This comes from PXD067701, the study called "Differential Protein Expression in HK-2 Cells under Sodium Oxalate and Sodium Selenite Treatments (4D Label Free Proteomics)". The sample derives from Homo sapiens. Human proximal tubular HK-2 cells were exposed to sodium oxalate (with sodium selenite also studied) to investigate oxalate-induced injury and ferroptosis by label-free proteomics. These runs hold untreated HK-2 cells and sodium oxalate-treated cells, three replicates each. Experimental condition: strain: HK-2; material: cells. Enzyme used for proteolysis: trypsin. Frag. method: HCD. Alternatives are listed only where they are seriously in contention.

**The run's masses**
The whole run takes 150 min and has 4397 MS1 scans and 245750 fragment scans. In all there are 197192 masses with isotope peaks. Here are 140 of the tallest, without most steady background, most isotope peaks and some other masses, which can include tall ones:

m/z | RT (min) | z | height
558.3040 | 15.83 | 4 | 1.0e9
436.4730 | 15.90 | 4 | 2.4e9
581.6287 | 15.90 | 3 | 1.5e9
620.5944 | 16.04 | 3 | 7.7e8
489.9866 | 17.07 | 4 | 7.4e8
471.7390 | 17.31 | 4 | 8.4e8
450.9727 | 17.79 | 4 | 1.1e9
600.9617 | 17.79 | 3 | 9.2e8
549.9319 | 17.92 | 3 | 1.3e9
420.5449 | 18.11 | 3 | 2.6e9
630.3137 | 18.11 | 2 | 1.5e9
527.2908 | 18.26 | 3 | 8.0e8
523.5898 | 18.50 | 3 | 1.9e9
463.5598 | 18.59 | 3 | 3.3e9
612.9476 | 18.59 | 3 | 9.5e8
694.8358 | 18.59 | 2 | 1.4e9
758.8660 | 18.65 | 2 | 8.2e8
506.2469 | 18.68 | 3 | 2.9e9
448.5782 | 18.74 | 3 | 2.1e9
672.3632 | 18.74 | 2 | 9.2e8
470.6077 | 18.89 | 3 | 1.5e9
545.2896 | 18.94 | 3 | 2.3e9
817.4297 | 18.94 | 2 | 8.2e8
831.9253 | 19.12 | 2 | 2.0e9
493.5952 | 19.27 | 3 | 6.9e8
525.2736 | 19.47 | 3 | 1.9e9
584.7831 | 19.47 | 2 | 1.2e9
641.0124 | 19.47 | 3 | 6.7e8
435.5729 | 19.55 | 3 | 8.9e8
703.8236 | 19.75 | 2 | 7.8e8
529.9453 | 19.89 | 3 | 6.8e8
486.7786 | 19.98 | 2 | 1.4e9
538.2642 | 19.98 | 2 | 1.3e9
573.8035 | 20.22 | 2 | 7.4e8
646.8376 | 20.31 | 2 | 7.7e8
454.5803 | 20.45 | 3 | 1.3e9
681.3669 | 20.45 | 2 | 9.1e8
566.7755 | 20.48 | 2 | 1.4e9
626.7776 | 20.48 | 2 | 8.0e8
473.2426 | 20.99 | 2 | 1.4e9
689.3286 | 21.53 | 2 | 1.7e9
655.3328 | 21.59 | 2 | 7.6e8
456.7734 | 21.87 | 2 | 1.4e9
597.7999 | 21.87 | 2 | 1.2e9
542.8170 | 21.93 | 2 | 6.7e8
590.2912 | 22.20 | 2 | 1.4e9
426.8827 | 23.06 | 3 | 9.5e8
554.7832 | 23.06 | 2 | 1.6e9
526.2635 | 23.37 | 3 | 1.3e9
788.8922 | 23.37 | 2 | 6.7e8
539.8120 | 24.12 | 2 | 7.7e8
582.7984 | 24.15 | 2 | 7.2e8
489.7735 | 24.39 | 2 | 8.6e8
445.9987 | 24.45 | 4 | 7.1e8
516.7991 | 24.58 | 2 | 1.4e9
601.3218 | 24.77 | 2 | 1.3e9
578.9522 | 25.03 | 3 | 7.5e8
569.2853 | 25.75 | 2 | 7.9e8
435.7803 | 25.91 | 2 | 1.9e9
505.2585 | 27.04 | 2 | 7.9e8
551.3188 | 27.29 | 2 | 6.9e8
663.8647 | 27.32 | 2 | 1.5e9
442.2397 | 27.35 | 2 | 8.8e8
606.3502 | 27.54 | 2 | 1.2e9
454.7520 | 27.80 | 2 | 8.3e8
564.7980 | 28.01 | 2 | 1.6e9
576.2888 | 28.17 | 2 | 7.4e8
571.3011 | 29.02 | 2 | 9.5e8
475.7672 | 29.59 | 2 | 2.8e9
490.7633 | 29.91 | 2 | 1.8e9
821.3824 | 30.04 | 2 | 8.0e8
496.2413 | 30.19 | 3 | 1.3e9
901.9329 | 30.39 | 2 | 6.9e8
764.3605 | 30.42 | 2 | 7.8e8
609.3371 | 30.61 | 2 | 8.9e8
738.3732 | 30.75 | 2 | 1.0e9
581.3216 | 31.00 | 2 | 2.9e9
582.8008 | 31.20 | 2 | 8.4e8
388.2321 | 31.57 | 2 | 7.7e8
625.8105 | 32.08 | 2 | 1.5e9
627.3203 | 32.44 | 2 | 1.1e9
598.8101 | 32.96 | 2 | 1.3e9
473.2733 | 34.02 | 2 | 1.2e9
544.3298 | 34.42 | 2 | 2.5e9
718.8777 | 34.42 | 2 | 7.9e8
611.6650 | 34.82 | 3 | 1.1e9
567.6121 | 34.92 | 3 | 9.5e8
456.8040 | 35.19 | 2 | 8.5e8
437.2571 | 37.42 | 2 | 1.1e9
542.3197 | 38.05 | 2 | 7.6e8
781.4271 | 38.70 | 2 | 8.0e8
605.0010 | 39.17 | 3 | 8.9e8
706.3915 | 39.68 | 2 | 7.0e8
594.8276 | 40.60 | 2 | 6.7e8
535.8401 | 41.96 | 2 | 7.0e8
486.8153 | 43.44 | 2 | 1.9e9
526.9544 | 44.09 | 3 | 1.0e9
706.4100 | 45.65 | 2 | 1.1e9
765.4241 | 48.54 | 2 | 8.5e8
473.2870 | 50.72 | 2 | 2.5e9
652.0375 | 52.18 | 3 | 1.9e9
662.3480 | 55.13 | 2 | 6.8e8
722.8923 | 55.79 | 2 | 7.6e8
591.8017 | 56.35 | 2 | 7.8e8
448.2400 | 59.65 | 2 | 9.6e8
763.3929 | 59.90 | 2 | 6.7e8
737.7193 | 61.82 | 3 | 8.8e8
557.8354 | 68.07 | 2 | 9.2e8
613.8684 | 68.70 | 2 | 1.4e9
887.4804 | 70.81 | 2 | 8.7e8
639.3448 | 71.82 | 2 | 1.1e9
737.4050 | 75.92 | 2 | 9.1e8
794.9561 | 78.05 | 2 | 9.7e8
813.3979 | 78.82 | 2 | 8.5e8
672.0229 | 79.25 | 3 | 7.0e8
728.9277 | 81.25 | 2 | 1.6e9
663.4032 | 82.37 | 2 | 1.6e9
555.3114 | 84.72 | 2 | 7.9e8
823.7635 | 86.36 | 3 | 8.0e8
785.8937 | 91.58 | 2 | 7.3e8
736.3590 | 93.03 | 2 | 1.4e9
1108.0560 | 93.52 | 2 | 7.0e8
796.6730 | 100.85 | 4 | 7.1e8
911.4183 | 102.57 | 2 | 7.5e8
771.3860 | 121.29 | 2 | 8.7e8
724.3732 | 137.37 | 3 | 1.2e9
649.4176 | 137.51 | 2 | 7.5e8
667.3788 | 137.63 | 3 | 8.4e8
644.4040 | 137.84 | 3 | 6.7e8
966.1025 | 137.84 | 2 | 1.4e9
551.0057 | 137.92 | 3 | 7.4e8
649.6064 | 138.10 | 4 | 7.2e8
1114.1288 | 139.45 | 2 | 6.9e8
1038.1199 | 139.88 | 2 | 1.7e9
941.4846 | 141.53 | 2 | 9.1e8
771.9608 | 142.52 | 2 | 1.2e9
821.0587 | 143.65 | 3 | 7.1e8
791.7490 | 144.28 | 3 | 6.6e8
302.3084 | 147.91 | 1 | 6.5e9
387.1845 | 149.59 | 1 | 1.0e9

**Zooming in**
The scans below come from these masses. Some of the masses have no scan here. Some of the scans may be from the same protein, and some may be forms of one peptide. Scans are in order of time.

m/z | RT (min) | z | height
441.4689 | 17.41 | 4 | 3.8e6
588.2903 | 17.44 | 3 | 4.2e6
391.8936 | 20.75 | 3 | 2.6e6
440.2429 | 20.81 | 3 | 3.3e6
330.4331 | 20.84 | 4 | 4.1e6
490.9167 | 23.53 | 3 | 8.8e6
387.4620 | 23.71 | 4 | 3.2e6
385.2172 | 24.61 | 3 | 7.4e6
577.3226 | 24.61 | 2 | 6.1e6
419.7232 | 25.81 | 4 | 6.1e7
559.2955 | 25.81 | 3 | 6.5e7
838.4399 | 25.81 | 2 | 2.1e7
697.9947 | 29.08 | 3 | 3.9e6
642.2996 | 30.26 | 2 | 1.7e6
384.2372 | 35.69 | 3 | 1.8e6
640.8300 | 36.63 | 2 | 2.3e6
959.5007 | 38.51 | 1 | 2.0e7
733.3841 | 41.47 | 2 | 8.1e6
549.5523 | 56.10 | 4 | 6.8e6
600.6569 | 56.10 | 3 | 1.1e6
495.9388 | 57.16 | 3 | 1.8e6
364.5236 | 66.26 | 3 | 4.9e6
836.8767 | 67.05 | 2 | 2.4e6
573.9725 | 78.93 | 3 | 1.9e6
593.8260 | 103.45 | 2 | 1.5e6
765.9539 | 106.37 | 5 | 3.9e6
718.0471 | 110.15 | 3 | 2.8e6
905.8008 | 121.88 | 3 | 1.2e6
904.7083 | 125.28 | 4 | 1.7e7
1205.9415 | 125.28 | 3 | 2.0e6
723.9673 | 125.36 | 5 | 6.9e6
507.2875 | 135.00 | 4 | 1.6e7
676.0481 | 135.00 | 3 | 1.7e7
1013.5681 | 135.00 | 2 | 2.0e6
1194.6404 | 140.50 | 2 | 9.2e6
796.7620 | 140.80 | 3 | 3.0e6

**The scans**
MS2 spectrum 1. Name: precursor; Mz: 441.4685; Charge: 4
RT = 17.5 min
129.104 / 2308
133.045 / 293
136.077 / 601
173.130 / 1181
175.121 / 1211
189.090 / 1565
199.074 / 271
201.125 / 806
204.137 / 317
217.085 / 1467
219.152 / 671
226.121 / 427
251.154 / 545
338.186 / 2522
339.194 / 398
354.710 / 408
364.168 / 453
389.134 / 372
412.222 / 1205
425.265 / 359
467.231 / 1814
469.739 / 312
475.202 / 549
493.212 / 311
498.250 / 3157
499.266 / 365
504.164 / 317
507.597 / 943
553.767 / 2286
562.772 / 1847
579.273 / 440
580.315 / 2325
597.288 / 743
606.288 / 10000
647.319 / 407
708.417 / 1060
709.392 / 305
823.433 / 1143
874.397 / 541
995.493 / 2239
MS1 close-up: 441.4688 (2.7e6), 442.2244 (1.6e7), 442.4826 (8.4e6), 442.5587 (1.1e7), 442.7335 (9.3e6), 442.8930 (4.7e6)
Peak identities: 129.104: y1-H2O; 133.045: C(cam) immonium; 136.077: Y immonium; 204.137: y2; 251.154: b2; 364.168: y3; 412.222: GEKP internal; 467.231: b12^3+; 475.202: y4-H2O; 493.212: y4; 499.266: b9^2+; 579.273: b10^2+; 606.288: y5
What it could be:
1) IHTGEKPYAC[Carbamidomethyl]LEC[Carbamidomethyl]GK: 90%
Protein: Zinc finger protein 787 (ZNF787, Q6DD87)

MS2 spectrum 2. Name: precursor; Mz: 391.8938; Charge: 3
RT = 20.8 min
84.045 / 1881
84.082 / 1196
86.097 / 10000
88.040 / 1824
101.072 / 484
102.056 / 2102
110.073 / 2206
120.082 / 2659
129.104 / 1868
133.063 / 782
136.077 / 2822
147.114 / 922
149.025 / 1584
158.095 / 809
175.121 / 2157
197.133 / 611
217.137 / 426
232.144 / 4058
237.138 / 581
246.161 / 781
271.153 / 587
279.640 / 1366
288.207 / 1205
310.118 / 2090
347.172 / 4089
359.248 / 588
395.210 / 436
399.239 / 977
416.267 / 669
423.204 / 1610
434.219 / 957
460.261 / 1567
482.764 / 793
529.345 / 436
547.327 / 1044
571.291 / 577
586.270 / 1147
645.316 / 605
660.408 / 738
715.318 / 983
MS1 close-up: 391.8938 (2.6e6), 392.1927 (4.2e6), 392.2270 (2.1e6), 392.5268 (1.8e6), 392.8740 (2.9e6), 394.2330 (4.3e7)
Peak identities: 84.045: Q-NH3 immonium; 86.097: L/I immonium; 101.072: Q immonium; 136.077: b2^2+; 158.095: y1-NH3; 175.121: y1; 271.153: b2; 288.207: y2; 399.239: y3-NH3; 416.267: y3; 434.219: b3; 529.345: y4; 645.316: b5
What it could be:
1) NRYPNLQLR: 99%
Protein: Pumilio homolog 1 (PUM1, Q14671)

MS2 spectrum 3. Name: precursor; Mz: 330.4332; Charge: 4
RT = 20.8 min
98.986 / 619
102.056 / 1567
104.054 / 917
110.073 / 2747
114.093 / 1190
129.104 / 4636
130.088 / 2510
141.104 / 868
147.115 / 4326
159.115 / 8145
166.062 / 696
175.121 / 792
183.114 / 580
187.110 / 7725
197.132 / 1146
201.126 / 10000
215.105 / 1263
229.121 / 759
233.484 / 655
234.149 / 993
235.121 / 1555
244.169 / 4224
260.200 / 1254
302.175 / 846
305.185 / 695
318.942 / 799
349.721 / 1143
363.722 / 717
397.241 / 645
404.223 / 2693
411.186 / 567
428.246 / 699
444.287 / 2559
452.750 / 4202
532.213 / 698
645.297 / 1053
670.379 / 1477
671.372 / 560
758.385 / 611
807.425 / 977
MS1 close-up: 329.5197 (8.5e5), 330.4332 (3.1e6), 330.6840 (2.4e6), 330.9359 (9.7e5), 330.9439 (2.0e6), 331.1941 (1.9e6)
Peak identities: 110.073: H immonium; 129.104: y1-H2O; 130.088: y1-NH3; 147.115: y1; 159.115: a2; 187.110: b2; 201.126: DL-CO internal; 215.105: VD internal; 229.121: DL internal; 235.121: PH internal; 260.200: y2; 404.223: y6^2+; 411.186: C[Carbamidomethyl]HL internal; 452.750: y7^2+; 532.213: PHC[Carbamidomethyl]H internal; 645.297: PHC[Carbamidomethyl]HL internal; 670.379: y5; 758.385: PHC[Carbamidomethyl]HLI internal
What it could be:
1) SVDLPHC[Carbamidomethyl]HLIK: 99%
Protein: Serum paraoxonase/arylesterase 2 (PON2, Q15165)

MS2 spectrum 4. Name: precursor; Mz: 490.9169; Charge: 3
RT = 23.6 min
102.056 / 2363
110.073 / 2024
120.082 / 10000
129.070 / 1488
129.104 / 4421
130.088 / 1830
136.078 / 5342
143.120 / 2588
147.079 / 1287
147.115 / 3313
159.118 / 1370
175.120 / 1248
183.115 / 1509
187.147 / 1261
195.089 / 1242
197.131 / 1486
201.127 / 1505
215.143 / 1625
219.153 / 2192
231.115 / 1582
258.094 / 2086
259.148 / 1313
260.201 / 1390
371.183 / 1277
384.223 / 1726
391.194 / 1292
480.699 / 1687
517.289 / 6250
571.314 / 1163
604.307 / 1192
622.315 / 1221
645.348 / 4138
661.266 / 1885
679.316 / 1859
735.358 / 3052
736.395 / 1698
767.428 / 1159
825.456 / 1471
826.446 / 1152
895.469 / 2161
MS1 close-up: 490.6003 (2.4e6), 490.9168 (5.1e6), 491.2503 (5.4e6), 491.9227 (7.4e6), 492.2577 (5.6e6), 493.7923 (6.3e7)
Peak identities: 102.056: E immonium; 110.073: H immonium; 120.082: F immonium; 129.104: y1-H2O; 130.088: y1-NH3; 143.120: a2; 147.115: y1; 259.148: y4^2+; 260.201: y2; 371.183: PC[Carbamidomethyl]L internal; 517.289: y4; 645.348: y6; 679.316: b7
What it could be:
1) GLGHEQGFGAPC[Carbamidomethyl]LK: 90%
Protein: Testin (TES, Q9UGI8)

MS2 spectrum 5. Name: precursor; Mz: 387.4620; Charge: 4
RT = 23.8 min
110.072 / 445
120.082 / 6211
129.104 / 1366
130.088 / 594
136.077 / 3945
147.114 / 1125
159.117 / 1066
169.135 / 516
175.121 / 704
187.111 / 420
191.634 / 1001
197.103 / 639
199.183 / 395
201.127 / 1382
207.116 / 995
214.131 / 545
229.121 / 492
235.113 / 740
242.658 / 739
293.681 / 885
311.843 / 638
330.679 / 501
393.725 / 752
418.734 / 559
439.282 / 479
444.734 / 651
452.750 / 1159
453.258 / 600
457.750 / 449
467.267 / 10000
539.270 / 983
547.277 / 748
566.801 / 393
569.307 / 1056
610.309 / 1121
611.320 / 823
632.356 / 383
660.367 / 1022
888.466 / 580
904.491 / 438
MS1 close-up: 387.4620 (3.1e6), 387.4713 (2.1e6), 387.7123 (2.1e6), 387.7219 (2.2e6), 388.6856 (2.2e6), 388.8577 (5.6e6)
Peak identities: 110.072: H immonium; 129.104: y1-H2O; 130.088: y1-NH3; 147.114: y1; 201.127: a2; 229.121: b2; 452.750: y7^2+; 566.801: y9^2+; 904.491: y7
What it could be:
1) VESVDLPHC[Carbamidomethyl]HLIK: 75%
Protein: Serum paraoxonase/arylesterase 2 (PON2, Q15165), if the peptide is right

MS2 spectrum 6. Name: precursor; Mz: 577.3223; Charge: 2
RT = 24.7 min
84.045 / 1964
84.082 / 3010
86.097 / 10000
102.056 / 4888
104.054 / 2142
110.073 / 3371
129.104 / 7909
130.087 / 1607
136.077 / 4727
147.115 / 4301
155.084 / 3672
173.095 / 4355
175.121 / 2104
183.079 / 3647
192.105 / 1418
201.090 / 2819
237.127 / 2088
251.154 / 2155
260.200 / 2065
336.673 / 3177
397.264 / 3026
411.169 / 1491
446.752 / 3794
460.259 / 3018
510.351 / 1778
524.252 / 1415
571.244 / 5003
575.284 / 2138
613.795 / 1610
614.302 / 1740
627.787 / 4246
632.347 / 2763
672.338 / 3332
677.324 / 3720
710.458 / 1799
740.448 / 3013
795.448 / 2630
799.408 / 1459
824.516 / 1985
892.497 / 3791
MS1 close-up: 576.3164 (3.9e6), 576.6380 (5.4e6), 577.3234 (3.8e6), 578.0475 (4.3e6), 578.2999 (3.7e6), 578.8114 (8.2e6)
Peak identities: 84.045: E-H2O immonium; 84.082: K-NH3 immonium; 86.097: L/I immonium; 102.056: a1; 110.073: H immonium; 129.104: y1-H2O; 130.087: y1-NH3; 147.115: y1; 173.095: a2; 183.079: b2-H2O; 201.090: b2; 260.200: y2; 397.264: y3; 510.351: y4; 710.458: y6; 824.516: y7
What it could be:
1) EAENSLLHLK: 99%
Protein: Serum paraoxonase/arylesterase 2 (PON2, Q15165)

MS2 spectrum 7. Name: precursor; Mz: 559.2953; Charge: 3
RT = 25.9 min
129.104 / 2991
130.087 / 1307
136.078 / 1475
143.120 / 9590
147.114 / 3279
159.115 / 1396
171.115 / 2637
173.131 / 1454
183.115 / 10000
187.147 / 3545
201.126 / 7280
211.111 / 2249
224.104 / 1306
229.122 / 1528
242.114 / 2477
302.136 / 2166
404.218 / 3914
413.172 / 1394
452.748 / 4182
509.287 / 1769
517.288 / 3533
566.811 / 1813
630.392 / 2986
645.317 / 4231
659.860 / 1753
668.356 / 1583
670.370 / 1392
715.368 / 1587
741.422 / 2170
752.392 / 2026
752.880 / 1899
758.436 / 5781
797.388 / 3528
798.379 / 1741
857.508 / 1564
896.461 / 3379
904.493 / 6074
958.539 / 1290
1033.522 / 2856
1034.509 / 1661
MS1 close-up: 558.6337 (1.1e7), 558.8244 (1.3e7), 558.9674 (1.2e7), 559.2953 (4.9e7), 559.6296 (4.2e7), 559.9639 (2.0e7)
Relative to scan 3, the neutral mass is about 357.16 Da heavier. The peaks in common include that scan's y1, y5, y6^2+ and y7^2+.
Peak identities: 129.104: y1-H2O; 130.087: y1-NH3; 147.114: y1; 187.147: y3^2+; 201.126: a2; 211.111: b2-H2O; 229.122: b2; 302.136: SVD internal; 404.218: y6^2+; 452.748: y7^2+; 509.287: y8^2+; 566.811: y9^2+; 659.860: y11^2+; 670.370: y5; 715.368: y12-H2O^2+; 904.493: y7
What it could be:
1) EVESVDLPHC[Carbamidomethyl]HLIK: 99%
Protein: Serum paraoxonase/arylesterase 2 (PON2, Q15165)

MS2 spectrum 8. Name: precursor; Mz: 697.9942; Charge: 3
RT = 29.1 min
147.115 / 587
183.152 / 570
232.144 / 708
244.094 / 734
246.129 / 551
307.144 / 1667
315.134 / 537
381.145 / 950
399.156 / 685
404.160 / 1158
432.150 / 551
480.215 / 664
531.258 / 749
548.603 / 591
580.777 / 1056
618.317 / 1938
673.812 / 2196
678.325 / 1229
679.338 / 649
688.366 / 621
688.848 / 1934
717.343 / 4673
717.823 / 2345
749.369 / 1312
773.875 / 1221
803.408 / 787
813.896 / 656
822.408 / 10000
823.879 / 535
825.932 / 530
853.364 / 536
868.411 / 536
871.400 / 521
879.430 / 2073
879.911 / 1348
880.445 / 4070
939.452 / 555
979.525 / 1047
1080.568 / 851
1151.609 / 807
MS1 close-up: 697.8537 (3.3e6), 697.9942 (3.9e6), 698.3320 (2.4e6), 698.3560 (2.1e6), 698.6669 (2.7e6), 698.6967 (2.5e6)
Peak identities: 232.144: y2; 432.150: b5-NH3; 580.777: y11^2+; 673.812: y13^2+; 773.875: y15^2+
What it could be:
1) GGGYNPLSGEGGGAC[Carbamidomethyl]SWRPGR: 60%
Protein: Selenoprotein S (SELENOS, Q9BQE4), if the peptide is right

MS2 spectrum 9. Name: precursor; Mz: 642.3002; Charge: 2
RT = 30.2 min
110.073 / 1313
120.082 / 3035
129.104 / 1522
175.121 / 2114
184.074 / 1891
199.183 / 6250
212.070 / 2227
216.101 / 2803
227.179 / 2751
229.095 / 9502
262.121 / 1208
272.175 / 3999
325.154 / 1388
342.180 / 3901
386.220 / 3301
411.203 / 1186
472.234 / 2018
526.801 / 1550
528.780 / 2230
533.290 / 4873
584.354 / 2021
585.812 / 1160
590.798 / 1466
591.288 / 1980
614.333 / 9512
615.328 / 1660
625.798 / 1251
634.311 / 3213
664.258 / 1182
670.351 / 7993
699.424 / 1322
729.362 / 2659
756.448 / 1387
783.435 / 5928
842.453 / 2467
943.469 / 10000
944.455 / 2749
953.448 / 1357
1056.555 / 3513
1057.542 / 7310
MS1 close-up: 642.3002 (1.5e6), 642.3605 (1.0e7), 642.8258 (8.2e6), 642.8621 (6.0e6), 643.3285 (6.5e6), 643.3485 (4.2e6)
Peak identities: 129.104: y1-H2O
What it could be:
1) EGEWNGVMYAK: 60%
2) SSGM[Oxidation]DKESALDK: 10%
Protein: Oxysterol-binding protein-related protein 9 (OSBPL9, Q96SU4), if the peptide is right

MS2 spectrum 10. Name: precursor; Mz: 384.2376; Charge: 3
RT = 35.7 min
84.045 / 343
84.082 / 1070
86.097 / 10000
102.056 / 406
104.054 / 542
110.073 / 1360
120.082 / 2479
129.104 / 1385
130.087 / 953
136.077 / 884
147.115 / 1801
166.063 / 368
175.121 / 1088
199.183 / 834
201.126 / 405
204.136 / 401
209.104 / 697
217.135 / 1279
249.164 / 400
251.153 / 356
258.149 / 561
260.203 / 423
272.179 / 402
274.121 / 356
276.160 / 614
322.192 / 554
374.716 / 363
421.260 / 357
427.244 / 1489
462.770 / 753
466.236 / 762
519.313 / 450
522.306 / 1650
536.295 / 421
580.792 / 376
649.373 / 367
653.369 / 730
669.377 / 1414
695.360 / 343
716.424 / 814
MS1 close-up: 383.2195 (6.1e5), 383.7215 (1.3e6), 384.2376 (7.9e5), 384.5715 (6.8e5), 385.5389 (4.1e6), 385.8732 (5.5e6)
Peak identities: 84.045: E-H2O immonium; 84.082: K-NH3 immonium; 86.097: L/I immonium; 102.056: E immonium; 110.073: H immonium; 129.104: y1-H2O; 130.087: y1-NH3; 147.115: y1; 199.183: a2; 258.149: y2-H2O; 276.160: y2; 322.192: LAH internal; 421.260: LAHV internal; 427.244: y7^2+; 462.770: y8^2+; 519.313: y9^2+; 649.373: b6; 716.424: y6
What it could be:
1) LLAHVDLIEK: 99%
Protein: DNA-directed RNA polymerases I, II, and III subunit RPABC5 (POLR2L, P62875)

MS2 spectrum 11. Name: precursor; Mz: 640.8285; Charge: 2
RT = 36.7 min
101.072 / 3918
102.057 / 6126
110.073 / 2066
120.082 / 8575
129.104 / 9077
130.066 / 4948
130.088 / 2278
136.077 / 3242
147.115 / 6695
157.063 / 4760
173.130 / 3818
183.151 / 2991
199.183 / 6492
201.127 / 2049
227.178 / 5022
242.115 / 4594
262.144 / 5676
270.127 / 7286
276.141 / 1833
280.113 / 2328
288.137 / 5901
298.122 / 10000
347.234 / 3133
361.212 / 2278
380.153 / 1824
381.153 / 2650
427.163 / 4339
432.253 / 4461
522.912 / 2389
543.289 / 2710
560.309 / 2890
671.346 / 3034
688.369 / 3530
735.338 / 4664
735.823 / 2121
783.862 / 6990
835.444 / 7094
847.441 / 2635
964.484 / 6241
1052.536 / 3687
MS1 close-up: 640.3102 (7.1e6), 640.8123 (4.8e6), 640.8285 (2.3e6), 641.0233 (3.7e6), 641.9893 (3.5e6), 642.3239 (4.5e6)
Peak identities: 101.072: Q immonium; 120.082: F immonium; 129.104: y1-H2O; 130.088: y1-NH3; 147.115: y1; 288.137: b3-H2O; 847.441: y9
What it could be:
1) GFTQGDVGLAMGK: 55%
Protein: POU domain, class 2, transcription factor 1 (POU2F1, P14859) (or a close relative), if the peptide is right

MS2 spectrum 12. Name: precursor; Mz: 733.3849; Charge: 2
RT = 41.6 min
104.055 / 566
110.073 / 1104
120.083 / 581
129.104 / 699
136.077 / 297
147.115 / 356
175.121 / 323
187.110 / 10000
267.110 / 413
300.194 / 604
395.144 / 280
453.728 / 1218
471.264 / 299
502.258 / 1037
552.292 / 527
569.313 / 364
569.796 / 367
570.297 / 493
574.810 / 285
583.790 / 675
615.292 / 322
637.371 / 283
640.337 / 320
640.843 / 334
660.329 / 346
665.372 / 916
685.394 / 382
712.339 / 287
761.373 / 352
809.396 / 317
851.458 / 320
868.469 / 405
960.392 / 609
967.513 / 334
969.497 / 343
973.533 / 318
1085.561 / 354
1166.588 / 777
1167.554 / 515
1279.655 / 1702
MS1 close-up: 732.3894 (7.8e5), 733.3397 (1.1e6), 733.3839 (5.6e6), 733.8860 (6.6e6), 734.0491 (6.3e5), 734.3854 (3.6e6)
Peak identities: 104.055: M immonium; 136.077: Y immonium; 187.110: y2; 300.194: y3; 453.728: b8^2+; 471.264: PPYL internal; 502.258: b9^2+; 552.292: PPPPY internal; 583.790: b10^2+; 615.292: b5; 640.337: b11^2+; 640.843: b11^2+ M+1; 665.372: PPPPYL internal; 712.339: b6; 809.396: b7; 851.458: y8; 1166.588: b10; 1279.655: b11
What it could be:
1) MPEKEPPPPYLPA: 99%
Protein: Lysosomal-associated transmembrane protein 4A (LAPTM4A, Q15012)

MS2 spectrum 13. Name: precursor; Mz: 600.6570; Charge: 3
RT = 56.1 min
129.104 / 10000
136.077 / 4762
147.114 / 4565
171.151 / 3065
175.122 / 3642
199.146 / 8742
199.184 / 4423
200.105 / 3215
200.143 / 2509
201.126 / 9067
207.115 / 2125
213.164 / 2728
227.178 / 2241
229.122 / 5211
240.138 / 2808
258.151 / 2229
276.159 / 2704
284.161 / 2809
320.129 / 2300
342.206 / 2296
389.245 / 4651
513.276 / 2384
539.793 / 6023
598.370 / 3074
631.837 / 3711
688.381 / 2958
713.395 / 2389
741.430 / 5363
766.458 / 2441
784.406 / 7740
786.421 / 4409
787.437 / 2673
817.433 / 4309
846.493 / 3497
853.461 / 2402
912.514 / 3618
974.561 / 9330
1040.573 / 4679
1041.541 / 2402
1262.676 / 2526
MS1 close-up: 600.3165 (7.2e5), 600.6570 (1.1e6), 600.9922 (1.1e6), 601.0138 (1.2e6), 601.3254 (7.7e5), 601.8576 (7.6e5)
Peak identities: 136.077: Y immonium; 175.122: y1; 201.126: a2; 229.122: b2; 258.151: a3; 320.129: GFD internal; 784.406: y6; 786.421: y13^2+; 912.514: y7; 1040.573: y8
What it could be:
1) VEGFDLVQKPSYYVR: 90%
Protein: Perilipin-2 (PLIN2, Q99541)

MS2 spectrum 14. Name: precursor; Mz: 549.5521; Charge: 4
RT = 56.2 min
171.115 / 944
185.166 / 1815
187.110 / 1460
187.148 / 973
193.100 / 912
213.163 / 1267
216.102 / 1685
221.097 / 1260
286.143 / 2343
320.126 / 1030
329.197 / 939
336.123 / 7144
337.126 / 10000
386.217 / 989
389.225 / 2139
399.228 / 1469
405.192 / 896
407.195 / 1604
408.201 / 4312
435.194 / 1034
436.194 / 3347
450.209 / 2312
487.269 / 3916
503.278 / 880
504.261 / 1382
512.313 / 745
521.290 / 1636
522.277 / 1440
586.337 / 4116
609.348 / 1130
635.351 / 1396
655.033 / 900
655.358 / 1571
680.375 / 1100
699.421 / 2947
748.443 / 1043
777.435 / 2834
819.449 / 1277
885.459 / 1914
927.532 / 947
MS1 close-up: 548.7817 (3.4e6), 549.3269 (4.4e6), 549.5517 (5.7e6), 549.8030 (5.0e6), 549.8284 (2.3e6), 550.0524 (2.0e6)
Peak identities: 216.102: b2; 504.261: y4-H2O; 522.277: y4; 635.351: y5; 655.358: y11^2+; 748.443: y6; 819.449: y14^2+
What it could be:
1) SQQTISQLHSTVHLIEFAR: 90%
Protein: Perilipin-2 (PLIN2, Q99541)

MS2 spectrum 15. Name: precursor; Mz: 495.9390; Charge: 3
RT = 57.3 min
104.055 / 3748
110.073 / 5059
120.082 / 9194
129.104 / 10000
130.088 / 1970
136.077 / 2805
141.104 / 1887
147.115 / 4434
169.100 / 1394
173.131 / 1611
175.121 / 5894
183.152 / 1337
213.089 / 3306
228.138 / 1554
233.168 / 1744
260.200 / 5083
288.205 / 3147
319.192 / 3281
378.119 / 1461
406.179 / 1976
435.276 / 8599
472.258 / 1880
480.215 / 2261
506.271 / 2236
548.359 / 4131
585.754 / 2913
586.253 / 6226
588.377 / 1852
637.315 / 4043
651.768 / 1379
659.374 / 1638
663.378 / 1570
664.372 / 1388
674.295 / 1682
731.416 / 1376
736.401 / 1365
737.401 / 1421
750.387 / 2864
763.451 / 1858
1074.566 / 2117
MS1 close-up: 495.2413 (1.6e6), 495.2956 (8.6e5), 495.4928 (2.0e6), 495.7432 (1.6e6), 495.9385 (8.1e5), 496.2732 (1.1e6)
Peak identities: 104.055: M immonium; 129.104: y1-H2O; 130.088: y1-NH3; 141.104: a2; 147.115: y1; 169.100: b2; 228.138: GGI internal; 260.200: y2; 378.119: MMD internal; 472.258: y13^3+; 506.271: y4; 637.315: y5; 736.401: b8; 750.387: y6; 1074.566: y10
What it could be:
1) APDKPGGILMMDLK: 99%
Protein: Serum paraoxonase/arylesterase 2 (PON2, Q15165)

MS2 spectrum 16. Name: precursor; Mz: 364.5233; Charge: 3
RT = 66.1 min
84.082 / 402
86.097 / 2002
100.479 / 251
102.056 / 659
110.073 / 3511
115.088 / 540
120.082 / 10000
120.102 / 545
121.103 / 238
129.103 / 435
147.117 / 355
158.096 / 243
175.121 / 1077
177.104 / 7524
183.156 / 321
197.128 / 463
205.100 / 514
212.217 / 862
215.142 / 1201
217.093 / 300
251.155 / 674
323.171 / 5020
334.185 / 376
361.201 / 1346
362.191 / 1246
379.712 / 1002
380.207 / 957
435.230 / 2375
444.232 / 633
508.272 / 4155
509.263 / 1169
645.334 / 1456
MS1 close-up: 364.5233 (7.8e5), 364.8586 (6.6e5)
Peak identities: 86.097: L/I immonium; 102.056: E immonium; 110.073: H immonium; 120.082: F immonium; 158.096: y1-NH3; 175.121: y1; 177.104: a2; 205.100: b2; 251.155: LH internal; 323.171: y4^2+; 361.201: y2; 379.712: y5^2+; 435.230: y6-H2O^2+; 444.232: y6^2+; 508.272: y3; 509.263: y7-NH3^2+; 645.334: y4
What it could be:
1) GFELHFWR: 99%
Protein: Testin (TES, Q9UGI8)

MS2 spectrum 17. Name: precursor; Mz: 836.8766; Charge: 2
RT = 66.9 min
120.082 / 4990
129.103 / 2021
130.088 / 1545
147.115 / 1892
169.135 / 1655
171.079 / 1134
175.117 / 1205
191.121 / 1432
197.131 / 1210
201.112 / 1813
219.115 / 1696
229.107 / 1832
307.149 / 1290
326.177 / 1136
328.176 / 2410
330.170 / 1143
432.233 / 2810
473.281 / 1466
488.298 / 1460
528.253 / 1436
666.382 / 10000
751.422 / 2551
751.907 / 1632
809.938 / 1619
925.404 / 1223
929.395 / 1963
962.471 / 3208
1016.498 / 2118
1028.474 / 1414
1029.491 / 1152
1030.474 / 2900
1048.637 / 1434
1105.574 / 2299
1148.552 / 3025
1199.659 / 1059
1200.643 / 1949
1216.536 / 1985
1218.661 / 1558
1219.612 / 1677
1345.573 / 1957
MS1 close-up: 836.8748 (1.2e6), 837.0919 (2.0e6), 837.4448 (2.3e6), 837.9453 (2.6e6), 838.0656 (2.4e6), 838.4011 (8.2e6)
Peak identities: 120.082: F immonium; 129.103: y1-H2O; 130.088: y1-NH3; 147.115: y1; 201.112: a2; 229.107: b2; 307.149: y2; 326.177: PVE internal; 328.176: b3; 929.395: y7; 1028.474: y8; 1216.536: y10; 1345.573: y11
What it could be:
1) MPVEGMVFC[Carbamidomethyl]SVEC[Carbamidomethyl]K: 90%
Protein: Testin (TES, Q9UGI8)

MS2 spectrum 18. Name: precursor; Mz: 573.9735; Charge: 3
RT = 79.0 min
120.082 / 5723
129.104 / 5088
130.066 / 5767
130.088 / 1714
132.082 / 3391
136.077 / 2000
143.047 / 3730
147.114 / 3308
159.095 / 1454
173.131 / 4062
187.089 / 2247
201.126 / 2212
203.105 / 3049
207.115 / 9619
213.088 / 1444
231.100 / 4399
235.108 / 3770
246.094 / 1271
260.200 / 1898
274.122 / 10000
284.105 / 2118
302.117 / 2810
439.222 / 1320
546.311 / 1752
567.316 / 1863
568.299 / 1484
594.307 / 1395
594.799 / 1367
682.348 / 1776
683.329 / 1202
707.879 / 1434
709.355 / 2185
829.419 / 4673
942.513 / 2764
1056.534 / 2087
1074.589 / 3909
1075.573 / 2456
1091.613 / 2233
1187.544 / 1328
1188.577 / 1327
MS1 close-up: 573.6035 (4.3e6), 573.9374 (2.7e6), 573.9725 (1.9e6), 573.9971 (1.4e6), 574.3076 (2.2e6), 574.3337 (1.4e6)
Relative to scan 15, this peptide measures about 234.10 Da heavier. Recurring here: that scan's y1, y2 and y10.
Peak identities: 120.082: F immonium; 129.104: y1-H2O; 130.088: y1-NH3; 147.114: y1; 207.115: a2; 235.108: b2; 260.200: y2; 568.299: precursor-NH3^3+; 707.879: y13^2+; 1074.589: y10
What it could be:
1) SFAPDKPGGILMMDLK: 90%
Protein: Serum paraoxonase/arylesterase 2 (PON2, Q15165)

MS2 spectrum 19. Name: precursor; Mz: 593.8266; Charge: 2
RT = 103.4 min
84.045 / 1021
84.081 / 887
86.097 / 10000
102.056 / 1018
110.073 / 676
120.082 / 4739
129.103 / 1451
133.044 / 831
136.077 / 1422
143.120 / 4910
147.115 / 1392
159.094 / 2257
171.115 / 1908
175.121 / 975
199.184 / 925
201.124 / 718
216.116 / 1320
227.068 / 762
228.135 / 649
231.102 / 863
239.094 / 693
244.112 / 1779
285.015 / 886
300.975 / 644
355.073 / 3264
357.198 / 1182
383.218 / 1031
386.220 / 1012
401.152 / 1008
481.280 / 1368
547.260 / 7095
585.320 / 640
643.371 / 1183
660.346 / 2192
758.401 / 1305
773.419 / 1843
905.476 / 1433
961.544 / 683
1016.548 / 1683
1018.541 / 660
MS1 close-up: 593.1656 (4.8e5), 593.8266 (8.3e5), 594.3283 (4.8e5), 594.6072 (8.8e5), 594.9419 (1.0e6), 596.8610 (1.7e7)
Peak identities: 84.081: K-NH3 immonium; 86.097: L/I immonium; 129.103: y1-H2O; 143.120: a2; 147.115: y1; 159.094: W immonium; 171.115: b2; 216.116: GW-CO internal; 228.135: b3; 244.112: GW internal; 357.198: IGW internal; 401.152: PGMD internal; 547.260: y5; 585.320: precursor-NH3^2+; 660.346: y6; 773.419: y7; 1016.548: y9
What it could be:
1) GIGWLIPGMDK: 99%
Protein: Peptidyl-prolyl cis-trans isomerase FKBP9 (FKBP9, O95302)

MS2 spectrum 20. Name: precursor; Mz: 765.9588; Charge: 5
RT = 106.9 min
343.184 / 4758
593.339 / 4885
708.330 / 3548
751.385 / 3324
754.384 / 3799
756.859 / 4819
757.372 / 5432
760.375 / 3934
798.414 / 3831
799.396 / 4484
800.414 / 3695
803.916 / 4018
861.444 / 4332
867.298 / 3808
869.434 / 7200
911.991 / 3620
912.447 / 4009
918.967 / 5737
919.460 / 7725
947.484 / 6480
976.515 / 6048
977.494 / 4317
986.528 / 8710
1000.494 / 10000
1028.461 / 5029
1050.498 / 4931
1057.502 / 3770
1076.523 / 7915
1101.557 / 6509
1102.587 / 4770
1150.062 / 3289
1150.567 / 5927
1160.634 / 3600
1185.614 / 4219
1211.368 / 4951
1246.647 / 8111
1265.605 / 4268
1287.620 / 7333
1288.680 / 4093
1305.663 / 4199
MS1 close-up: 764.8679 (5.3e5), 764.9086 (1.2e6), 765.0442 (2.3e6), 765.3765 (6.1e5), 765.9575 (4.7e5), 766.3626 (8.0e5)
Peak identities: 754.384: y12^2+; 803.916: y13^2+; 867.298: b6; 869.434: y14^2+; 918.967: y15^2+; 1000.494: y16^2+; 1150.062: y19^2+; 1150.567: y9; 1185.614: y20^2+; 1211.368: b9-H2O
What it could be:
1) HFC[Carbamidomethyl]C[Carbamidomethyl]FDC[Carbamidomethyl]DSILAGEIYVMVNDKPVC[Carbamidomethyl]KPC[Carbamidomethyl]YVK picked at isotope +1: 90%
Protein: Testin (TES, Q9UGI8)

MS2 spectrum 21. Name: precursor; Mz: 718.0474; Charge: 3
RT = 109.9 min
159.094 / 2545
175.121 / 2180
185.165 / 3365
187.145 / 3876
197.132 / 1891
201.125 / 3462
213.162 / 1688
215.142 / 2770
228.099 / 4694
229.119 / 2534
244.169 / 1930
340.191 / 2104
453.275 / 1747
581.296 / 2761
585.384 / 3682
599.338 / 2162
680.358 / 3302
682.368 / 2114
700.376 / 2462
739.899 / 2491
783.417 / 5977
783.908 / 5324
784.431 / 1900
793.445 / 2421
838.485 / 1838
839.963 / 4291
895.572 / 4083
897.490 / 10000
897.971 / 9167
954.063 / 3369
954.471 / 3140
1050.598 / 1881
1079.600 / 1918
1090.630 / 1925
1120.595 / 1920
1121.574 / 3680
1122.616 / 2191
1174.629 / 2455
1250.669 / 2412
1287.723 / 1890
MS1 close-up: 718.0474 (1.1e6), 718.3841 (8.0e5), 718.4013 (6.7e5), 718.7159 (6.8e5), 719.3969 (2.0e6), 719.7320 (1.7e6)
Peak identities: 175.121: y1; 228.099: b3-H2O; 581.296: y4; 680.358: y5; 682.368: y11^2+; 739.899: y12^2+; 783.417: y13^2+; 793.445: y6; 839.963: y14^2+; 1050.598: y8; 1250.669: y10
What it could be:
1) GSTLDLSDLEAEKLVMFQR: 90%
Protein: Stearoyl-CoA desaturase (SCD, O00767)

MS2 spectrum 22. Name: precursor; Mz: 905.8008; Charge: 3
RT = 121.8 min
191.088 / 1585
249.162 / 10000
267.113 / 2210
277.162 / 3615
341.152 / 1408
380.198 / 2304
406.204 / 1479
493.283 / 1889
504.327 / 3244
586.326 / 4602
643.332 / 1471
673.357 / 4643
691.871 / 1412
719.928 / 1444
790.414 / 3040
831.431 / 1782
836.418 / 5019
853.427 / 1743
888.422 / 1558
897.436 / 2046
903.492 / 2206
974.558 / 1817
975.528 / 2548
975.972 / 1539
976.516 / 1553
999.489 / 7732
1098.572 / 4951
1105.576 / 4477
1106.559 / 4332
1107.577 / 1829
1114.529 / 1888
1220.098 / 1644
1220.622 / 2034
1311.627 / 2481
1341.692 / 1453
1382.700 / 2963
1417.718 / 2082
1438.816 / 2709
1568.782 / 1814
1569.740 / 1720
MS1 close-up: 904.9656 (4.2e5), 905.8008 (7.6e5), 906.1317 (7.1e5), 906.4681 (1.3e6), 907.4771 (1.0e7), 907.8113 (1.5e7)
Peak identities: 249.162: a2; 406.204: b3; 586.326: y5; 673.357: y6; 836.418: y7; 853.427: y14^2+; 897.436: b7; 999.489: y8; 1098.572: y9; 1220.098: y20^2+; 1382.700: y12; 1568.782: y13
What it could be:
1) YLETYLNLHWANVVYYSPNEVK: 90%
Protein: Serum paraoxonase/arylesterase 2 (PON2, Q15165)

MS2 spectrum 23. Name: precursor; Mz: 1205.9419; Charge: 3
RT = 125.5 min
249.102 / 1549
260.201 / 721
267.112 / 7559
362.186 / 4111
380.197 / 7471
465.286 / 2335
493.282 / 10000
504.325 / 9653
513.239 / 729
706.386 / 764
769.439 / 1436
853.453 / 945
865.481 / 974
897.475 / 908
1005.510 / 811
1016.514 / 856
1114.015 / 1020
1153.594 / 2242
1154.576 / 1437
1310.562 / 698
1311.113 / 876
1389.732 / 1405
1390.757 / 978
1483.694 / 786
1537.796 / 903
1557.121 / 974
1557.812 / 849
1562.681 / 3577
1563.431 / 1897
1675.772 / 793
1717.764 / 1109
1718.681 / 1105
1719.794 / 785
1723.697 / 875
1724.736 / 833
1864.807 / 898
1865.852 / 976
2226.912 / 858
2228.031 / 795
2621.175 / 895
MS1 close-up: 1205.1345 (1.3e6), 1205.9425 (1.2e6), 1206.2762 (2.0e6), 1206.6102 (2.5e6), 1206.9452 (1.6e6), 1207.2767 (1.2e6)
Peak identities: 249.102: b2-H2O; 260.201: y2; 267.112: b2; 362.186: b3-H2O; 380.197: b3; 465.286: a4; 493.282: b4; 504.325: y4; 513.239: PSVND internal; 706.386: y6; 853.453: y7; 1005.510: b9; 1016.514: y8; 1114.015: y19^2+; 1153.594: y9; 1154.576: y20-H2O^2+; 1389.732: b13; 1483.694: y12; 1717.764: y14
What it could be:
1) HELLPSVNDITAVGPAHFYATNDHYFSDPFLK: 90%
Protein: Serum paraoxonase/arylesterase 2 (PON2, Q15165)

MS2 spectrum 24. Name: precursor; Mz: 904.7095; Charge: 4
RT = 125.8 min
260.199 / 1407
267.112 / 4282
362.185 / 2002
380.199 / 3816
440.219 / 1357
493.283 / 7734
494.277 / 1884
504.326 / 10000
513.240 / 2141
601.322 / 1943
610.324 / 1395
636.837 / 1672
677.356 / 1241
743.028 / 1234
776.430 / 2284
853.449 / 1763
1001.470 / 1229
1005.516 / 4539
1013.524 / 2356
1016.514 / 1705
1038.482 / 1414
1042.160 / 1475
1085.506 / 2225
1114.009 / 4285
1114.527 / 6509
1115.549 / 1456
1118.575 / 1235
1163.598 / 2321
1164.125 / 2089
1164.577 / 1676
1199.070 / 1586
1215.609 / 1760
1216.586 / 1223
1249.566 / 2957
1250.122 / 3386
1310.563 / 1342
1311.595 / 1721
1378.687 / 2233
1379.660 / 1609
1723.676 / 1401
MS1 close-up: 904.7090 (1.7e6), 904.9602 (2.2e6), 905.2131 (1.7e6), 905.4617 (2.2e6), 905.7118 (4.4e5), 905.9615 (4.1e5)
Same neutral mass as scan 23, in a different charge state and at about the same time. Recurring here: that scan's b3, b4, b9, y2, y4, y7, y8 and y19^2+.
Peak identities: 260.199: y2; 267.112: b2; 362.185: b3-H2O; 380.199: b3; 493.283: b4; 504.326: y4; 601.322: b11-H2O^2+; 610.324: b11^2+; 636.837: b12-H2O^2+; 677.356: b6; 743.028: y19^3+; 776.430: b7; 853.449: y7; 1001.470: y16^2+; 1005.516: b9; 1016.514: y8; 1085.506: y18^2+; 1114.009: y19^2+; 1118.575: b10; 1199.070: y21^2+
What it could be:
1) HELLPSVNDITAVGPAHFYATNDHYFSDPFLK: 90%
Protein: Serum paraoxonase/arylesterase 2 (PON2, Q15165)

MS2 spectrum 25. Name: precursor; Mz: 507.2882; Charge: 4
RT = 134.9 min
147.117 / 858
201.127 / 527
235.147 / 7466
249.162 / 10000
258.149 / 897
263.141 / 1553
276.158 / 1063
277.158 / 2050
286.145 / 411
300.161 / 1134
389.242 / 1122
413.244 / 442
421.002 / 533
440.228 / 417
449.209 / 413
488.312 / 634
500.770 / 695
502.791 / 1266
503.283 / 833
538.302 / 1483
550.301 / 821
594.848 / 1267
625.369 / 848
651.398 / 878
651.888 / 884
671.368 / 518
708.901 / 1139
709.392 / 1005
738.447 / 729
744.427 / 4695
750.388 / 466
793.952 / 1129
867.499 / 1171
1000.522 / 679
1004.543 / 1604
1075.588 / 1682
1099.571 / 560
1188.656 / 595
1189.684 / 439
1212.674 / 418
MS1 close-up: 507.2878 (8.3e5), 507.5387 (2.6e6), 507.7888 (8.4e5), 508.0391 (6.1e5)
Peak identities: 235.147: YV-CO internal; 249.162: a2; 258.149: y2-H2O; 263.141: YV internal; 276.158: y2; 277.158: b2; 389.242: y3; 413.244: ADIL internal; 440.228: b3; 449.209: YVAD internal; 488.312: y4; 502.791: y8^2+; 538.302: y9^2+; 594.848: y10^2+; 625.369: y5; 651.398: y11^2+; 708.901: y12^2+; 738.447: y6; 744.427: y13^2+; 793.952: y14^2+; 867.499: y7; 1004.543: y8; 1075.588: y9; 1188.656: y10
What it could be:
1) YIYVADILAHEIHVLEK: 99%
Protein: Serum paraoxonase/arylesterase 2 (PON2, Q15165)

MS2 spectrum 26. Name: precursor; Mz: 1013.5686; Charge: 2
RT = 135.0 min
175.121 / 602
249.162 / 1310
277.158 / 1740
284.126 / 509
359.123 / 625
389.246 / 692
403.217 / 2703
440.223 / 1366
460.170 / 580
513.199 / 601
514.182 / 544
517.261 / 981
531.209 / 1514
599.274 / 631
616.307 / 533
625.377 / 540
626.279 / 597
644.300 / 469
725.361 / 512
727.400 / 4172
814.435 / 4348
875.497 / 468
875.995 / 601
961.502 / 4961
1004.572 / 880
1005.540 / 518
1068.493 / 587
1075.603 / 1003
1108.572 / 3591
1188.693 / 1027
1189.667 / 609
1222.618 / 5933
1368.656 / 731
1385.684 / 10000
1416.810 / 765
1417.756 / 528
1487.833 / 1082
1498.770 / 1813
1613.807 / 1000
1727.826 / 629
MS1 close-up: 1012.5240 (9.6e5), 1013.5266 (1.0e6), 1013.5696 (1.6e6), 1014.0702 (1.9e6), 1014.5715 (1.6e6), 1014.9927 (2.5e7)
Same neutral mass as scan 25, at another charge and at about the same time. Shared peaks include that scan's b2, b3, y3, y5 and y9.
Peak identities: 249.162: a2; 277.158: b2; 389.246: y3; 440.223: b3; 625.377: y5; 725.361: b6; 875.497: y15^2+; 875.995: b15^2+; 1004.572: y8; 1075.603: y9; 1188.693: y10; 1416.810: y12; 1487.833: y13
What it could be:
1) YIYVADILAHEIHVLEK: 99%
Protein: Serum paraoxonase/arylesterase 2 (PON2, Q15165)

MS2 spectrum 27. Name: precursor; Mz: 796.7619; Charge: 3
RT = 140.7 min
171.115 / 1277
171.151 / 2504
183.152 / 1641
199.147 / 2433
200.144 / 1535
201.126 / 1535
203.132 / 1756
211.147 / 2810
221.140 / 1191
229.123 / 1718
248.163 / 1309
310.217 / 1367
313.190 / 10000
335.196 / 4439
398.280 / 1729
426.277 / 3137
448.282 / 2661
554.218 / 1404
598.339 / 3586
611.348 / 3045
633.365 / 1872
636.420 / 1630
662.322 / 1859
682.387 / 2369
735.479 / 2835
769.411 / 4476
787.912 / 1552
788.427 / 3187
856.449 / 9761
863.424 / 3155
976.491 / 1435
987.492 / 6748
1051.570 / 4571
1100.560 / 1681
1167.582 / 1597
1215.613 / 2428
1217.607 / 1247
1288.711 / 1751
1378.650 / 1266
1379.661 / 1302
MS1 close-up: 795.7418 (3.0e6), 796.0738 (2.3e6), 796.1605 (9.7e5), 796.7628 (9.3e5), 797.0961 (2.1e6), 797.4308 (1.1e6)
Peak identities: 171.151: a2; 183.152: LP-CO internal; 199.147: b2; 201.126: LS internal; 211.147: LP internal; 229.123: DL internal; 248.163: y2; 310.217: PLV internal; 313.190: b3; 335.196: y3; 398.280: a4; 426.277: b4; 448.282: y4; 611.348: y5; 636.420: b6; 682.387: y6; 735.479: b7; 769.411: y7; 856.449: y8; 987.492: y9; 1100.560: y10; 1215.613: y11; 1288.711: b12; 1378.650: y12; 1379.661: y12 M+1
What it could be:
1) VVNLPLVSSTYDLMSSAYLSTK: 99%
Protein: Perilipin-2 (PLIN2, Q99541)

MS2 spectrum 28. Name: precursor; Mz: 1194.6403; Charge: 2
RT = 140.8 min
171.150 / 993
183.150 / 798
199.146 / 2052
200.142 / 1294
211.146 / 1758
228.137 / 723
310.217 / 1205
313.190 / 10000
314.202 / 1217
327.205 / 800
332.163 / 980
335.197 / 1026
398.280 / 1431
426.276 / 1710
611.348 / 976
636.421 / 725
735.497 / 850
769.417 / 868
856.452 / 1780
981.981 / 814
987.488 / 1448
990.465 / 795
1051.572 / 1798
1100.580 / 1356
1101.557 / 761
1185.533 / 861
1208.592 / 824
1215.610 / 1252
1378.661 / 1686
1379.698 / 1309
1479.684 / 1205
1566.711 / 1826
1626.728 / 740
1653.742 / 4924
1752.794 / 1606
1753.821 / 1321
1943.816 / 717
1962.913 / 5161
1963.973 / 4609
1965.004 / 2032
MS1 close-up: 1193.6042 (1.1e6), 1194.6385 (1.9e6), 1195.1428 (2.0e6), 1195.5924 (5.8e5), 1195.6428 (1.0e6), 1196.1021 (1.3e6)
Same neutral mass as scan 27, at another charge and at about the same time. Recurring here: scan 27's y3, y5, y7, y8, y9, y10, y11 and y12.
Peak identities: 171.150: a2; 183.150: LP-CO internal; 199.146: b2; 200.142: NL-CO internal; 211.146: LP internal; 228.137: NL internal; 310.217: PLV internal; 313.190: b3; 327.205: VNL internal; 335.197: y3; 398.280: a4; 426.276: b4; 611.348: y5; 636.421: b6; 769.417: y7; 856.452: y8; 987.488: y9; 1100.580: y10; 1215.610: y11; 1378.661: y12
What it could be:
1) VVNLPLVSSTYDLMSSAYLSTK: 99%
Protein: Perilipin-2 (PLIN2, Q99541)

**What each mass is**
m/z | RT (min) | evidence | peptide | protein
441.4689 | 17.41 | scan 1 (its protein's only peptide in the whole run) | IHTGEKPYAC[Carbamidomethyl]LEC[Carbamidomethyl]GK | ZNF787 (rests on one peptide)
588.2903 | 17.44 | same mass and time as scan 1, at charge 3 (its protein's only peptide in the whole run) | IHTGEKPYAC[Carbamidomethyl]LEC[Carbamidomethyl]GK | ZNF787 (rests on one peptide)
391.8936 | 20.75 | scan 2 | NRYPNLQLR | PUM1
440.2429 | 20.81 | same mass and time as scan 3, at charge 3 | SVDLPHC[Carbamidomethyl]HLIK | PON2
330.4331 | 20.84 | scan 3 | SVDLPHC[Carbamidomethyl]HLIK | PON2
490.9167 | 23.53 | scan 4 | GLGHEQGFGAPC[Carbamidomethyl]LK | TES
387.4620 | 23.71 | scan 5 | VESVDLPHC[Carbamidomethyl]HLIK (uncertain) | PON2, if the peptide is right
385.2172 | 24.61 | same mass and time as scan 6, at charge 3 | EAENSLLHLK | PON2
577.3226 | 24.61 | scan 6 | EAENSLLHLK | PON2
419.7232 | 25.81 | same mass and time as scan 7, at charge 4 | EVESVDLPHC[Carbamidomethyl]HLIK | PON2
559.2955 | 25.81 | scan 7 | EVESVDLPHC[Carbamidomethyl]HLIK | PON2
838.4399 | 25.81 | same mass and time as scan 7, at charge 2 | EVESVDLPHC[Carbamidomethyl]HLIK | PON2
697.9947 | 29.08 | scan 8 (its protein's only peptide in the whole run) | GGGYNPLSGEGGGAC[Carbamidomethyl]SWRPGR (uncertain) | SELENOS, if the peptide is right (rests on one peptide)
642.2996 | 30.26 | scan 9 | EGEWNGVMYAK (uncertain) | OSBPL9, if the peptide is right
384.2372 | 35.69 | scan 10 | LLAHVDLIEK | POLR2L
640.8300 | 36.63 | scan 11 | GFTQGDVGLAMGK (uncertain) | POU2F1 (or a close relative), if the peptide is right
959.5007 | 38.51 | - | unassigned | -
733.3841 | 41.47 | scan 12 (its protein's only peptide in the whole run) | MPEKEPPPPYLPA | LAPTM4A (rests on one peptide)
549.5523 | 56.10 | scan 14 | SQQTISQLHSTVHLIEFAR | PLIN2
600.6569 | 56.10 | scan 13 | VEGFDLVQKPSYYVR | PLIN2
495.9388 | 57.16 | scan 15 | APDKPGGILMMDLK | PON2
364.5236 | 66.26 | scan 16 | GFELHFWR | TES
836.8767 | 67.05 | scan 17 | MPVEGMVFC[Carbamidomethyl]SVEC[Carbamidomethyl]K | TES
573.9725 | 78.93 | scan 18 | SFAPDKPGGILMMDLK | PON2
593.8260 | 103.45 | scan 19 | GIGWLIPGMDK | FKBP9
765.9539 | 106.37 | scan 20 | HFC[Carbamidomethyl]C[Carbamidomethyl]FDC[Carbamidomethyl]DSILAGEIYVMVNDKPVC[Carbamidomethyl]KPC[Carbamidomethyl]YVK picked at isotope +1 | TES
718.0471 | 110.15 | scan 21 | GSTLDLSDLEAEKLVMFQR | SCD
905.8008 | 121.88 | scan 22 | YLETYLNLHWANVVYYSPNEVK | PON2
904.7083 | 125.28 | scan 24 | HELLPSVNDITAVGPAHFYATNDHYFSDPFLK | PON2
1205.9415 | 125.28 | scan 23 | HELLPSVNDITAVGPAHFYATNDHYFSDPFLK | PON2
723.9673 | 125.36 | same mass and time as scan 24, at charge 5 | HELLPSVNDITAVGPAHFYATNDHYFSDPFLK | PON2
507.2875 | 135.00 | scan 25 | YIYVADILAHEIHVLEK | PON2
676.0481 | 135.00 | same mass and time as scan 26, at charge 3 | YIYVADILAHEIHVLEK | PON2
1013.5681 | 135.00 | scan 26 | YIYVADILAHEIHVLEK | PON2
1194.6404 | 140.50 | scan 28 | VVNLPLVSSTYDLMSSAYLSTK | PLIN2
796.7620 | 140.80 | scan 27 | VVNLPLVSSTYDLMSSAYLSTK | PLIN2

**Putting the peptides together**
- Scans 3, 6, 7, 15, 18, 22, 23, 24, 25 and 26: 8 peptides of Serum paraoxonase/arylesterase 2 (PON2, Q15165). These scans cover residues 33-46, 76-91, 147-156, 160-213 and 233-249 of its 354 residues. Scan 5 may belong here too.
- Scans 4, 16, 17 and 20: 4 peptides of Testin (TES, Q9UGI8). These scans cover residues 11-24, 31-38, 325-355 and 404-417 of its 421 residues.
- Scans 13, 14, 27 and 28: 3 peptides of Perilipin-2 (PLIN2, Q99541). These scans cover residues 16-37, 205-219 and 246-264 of its 437 residues.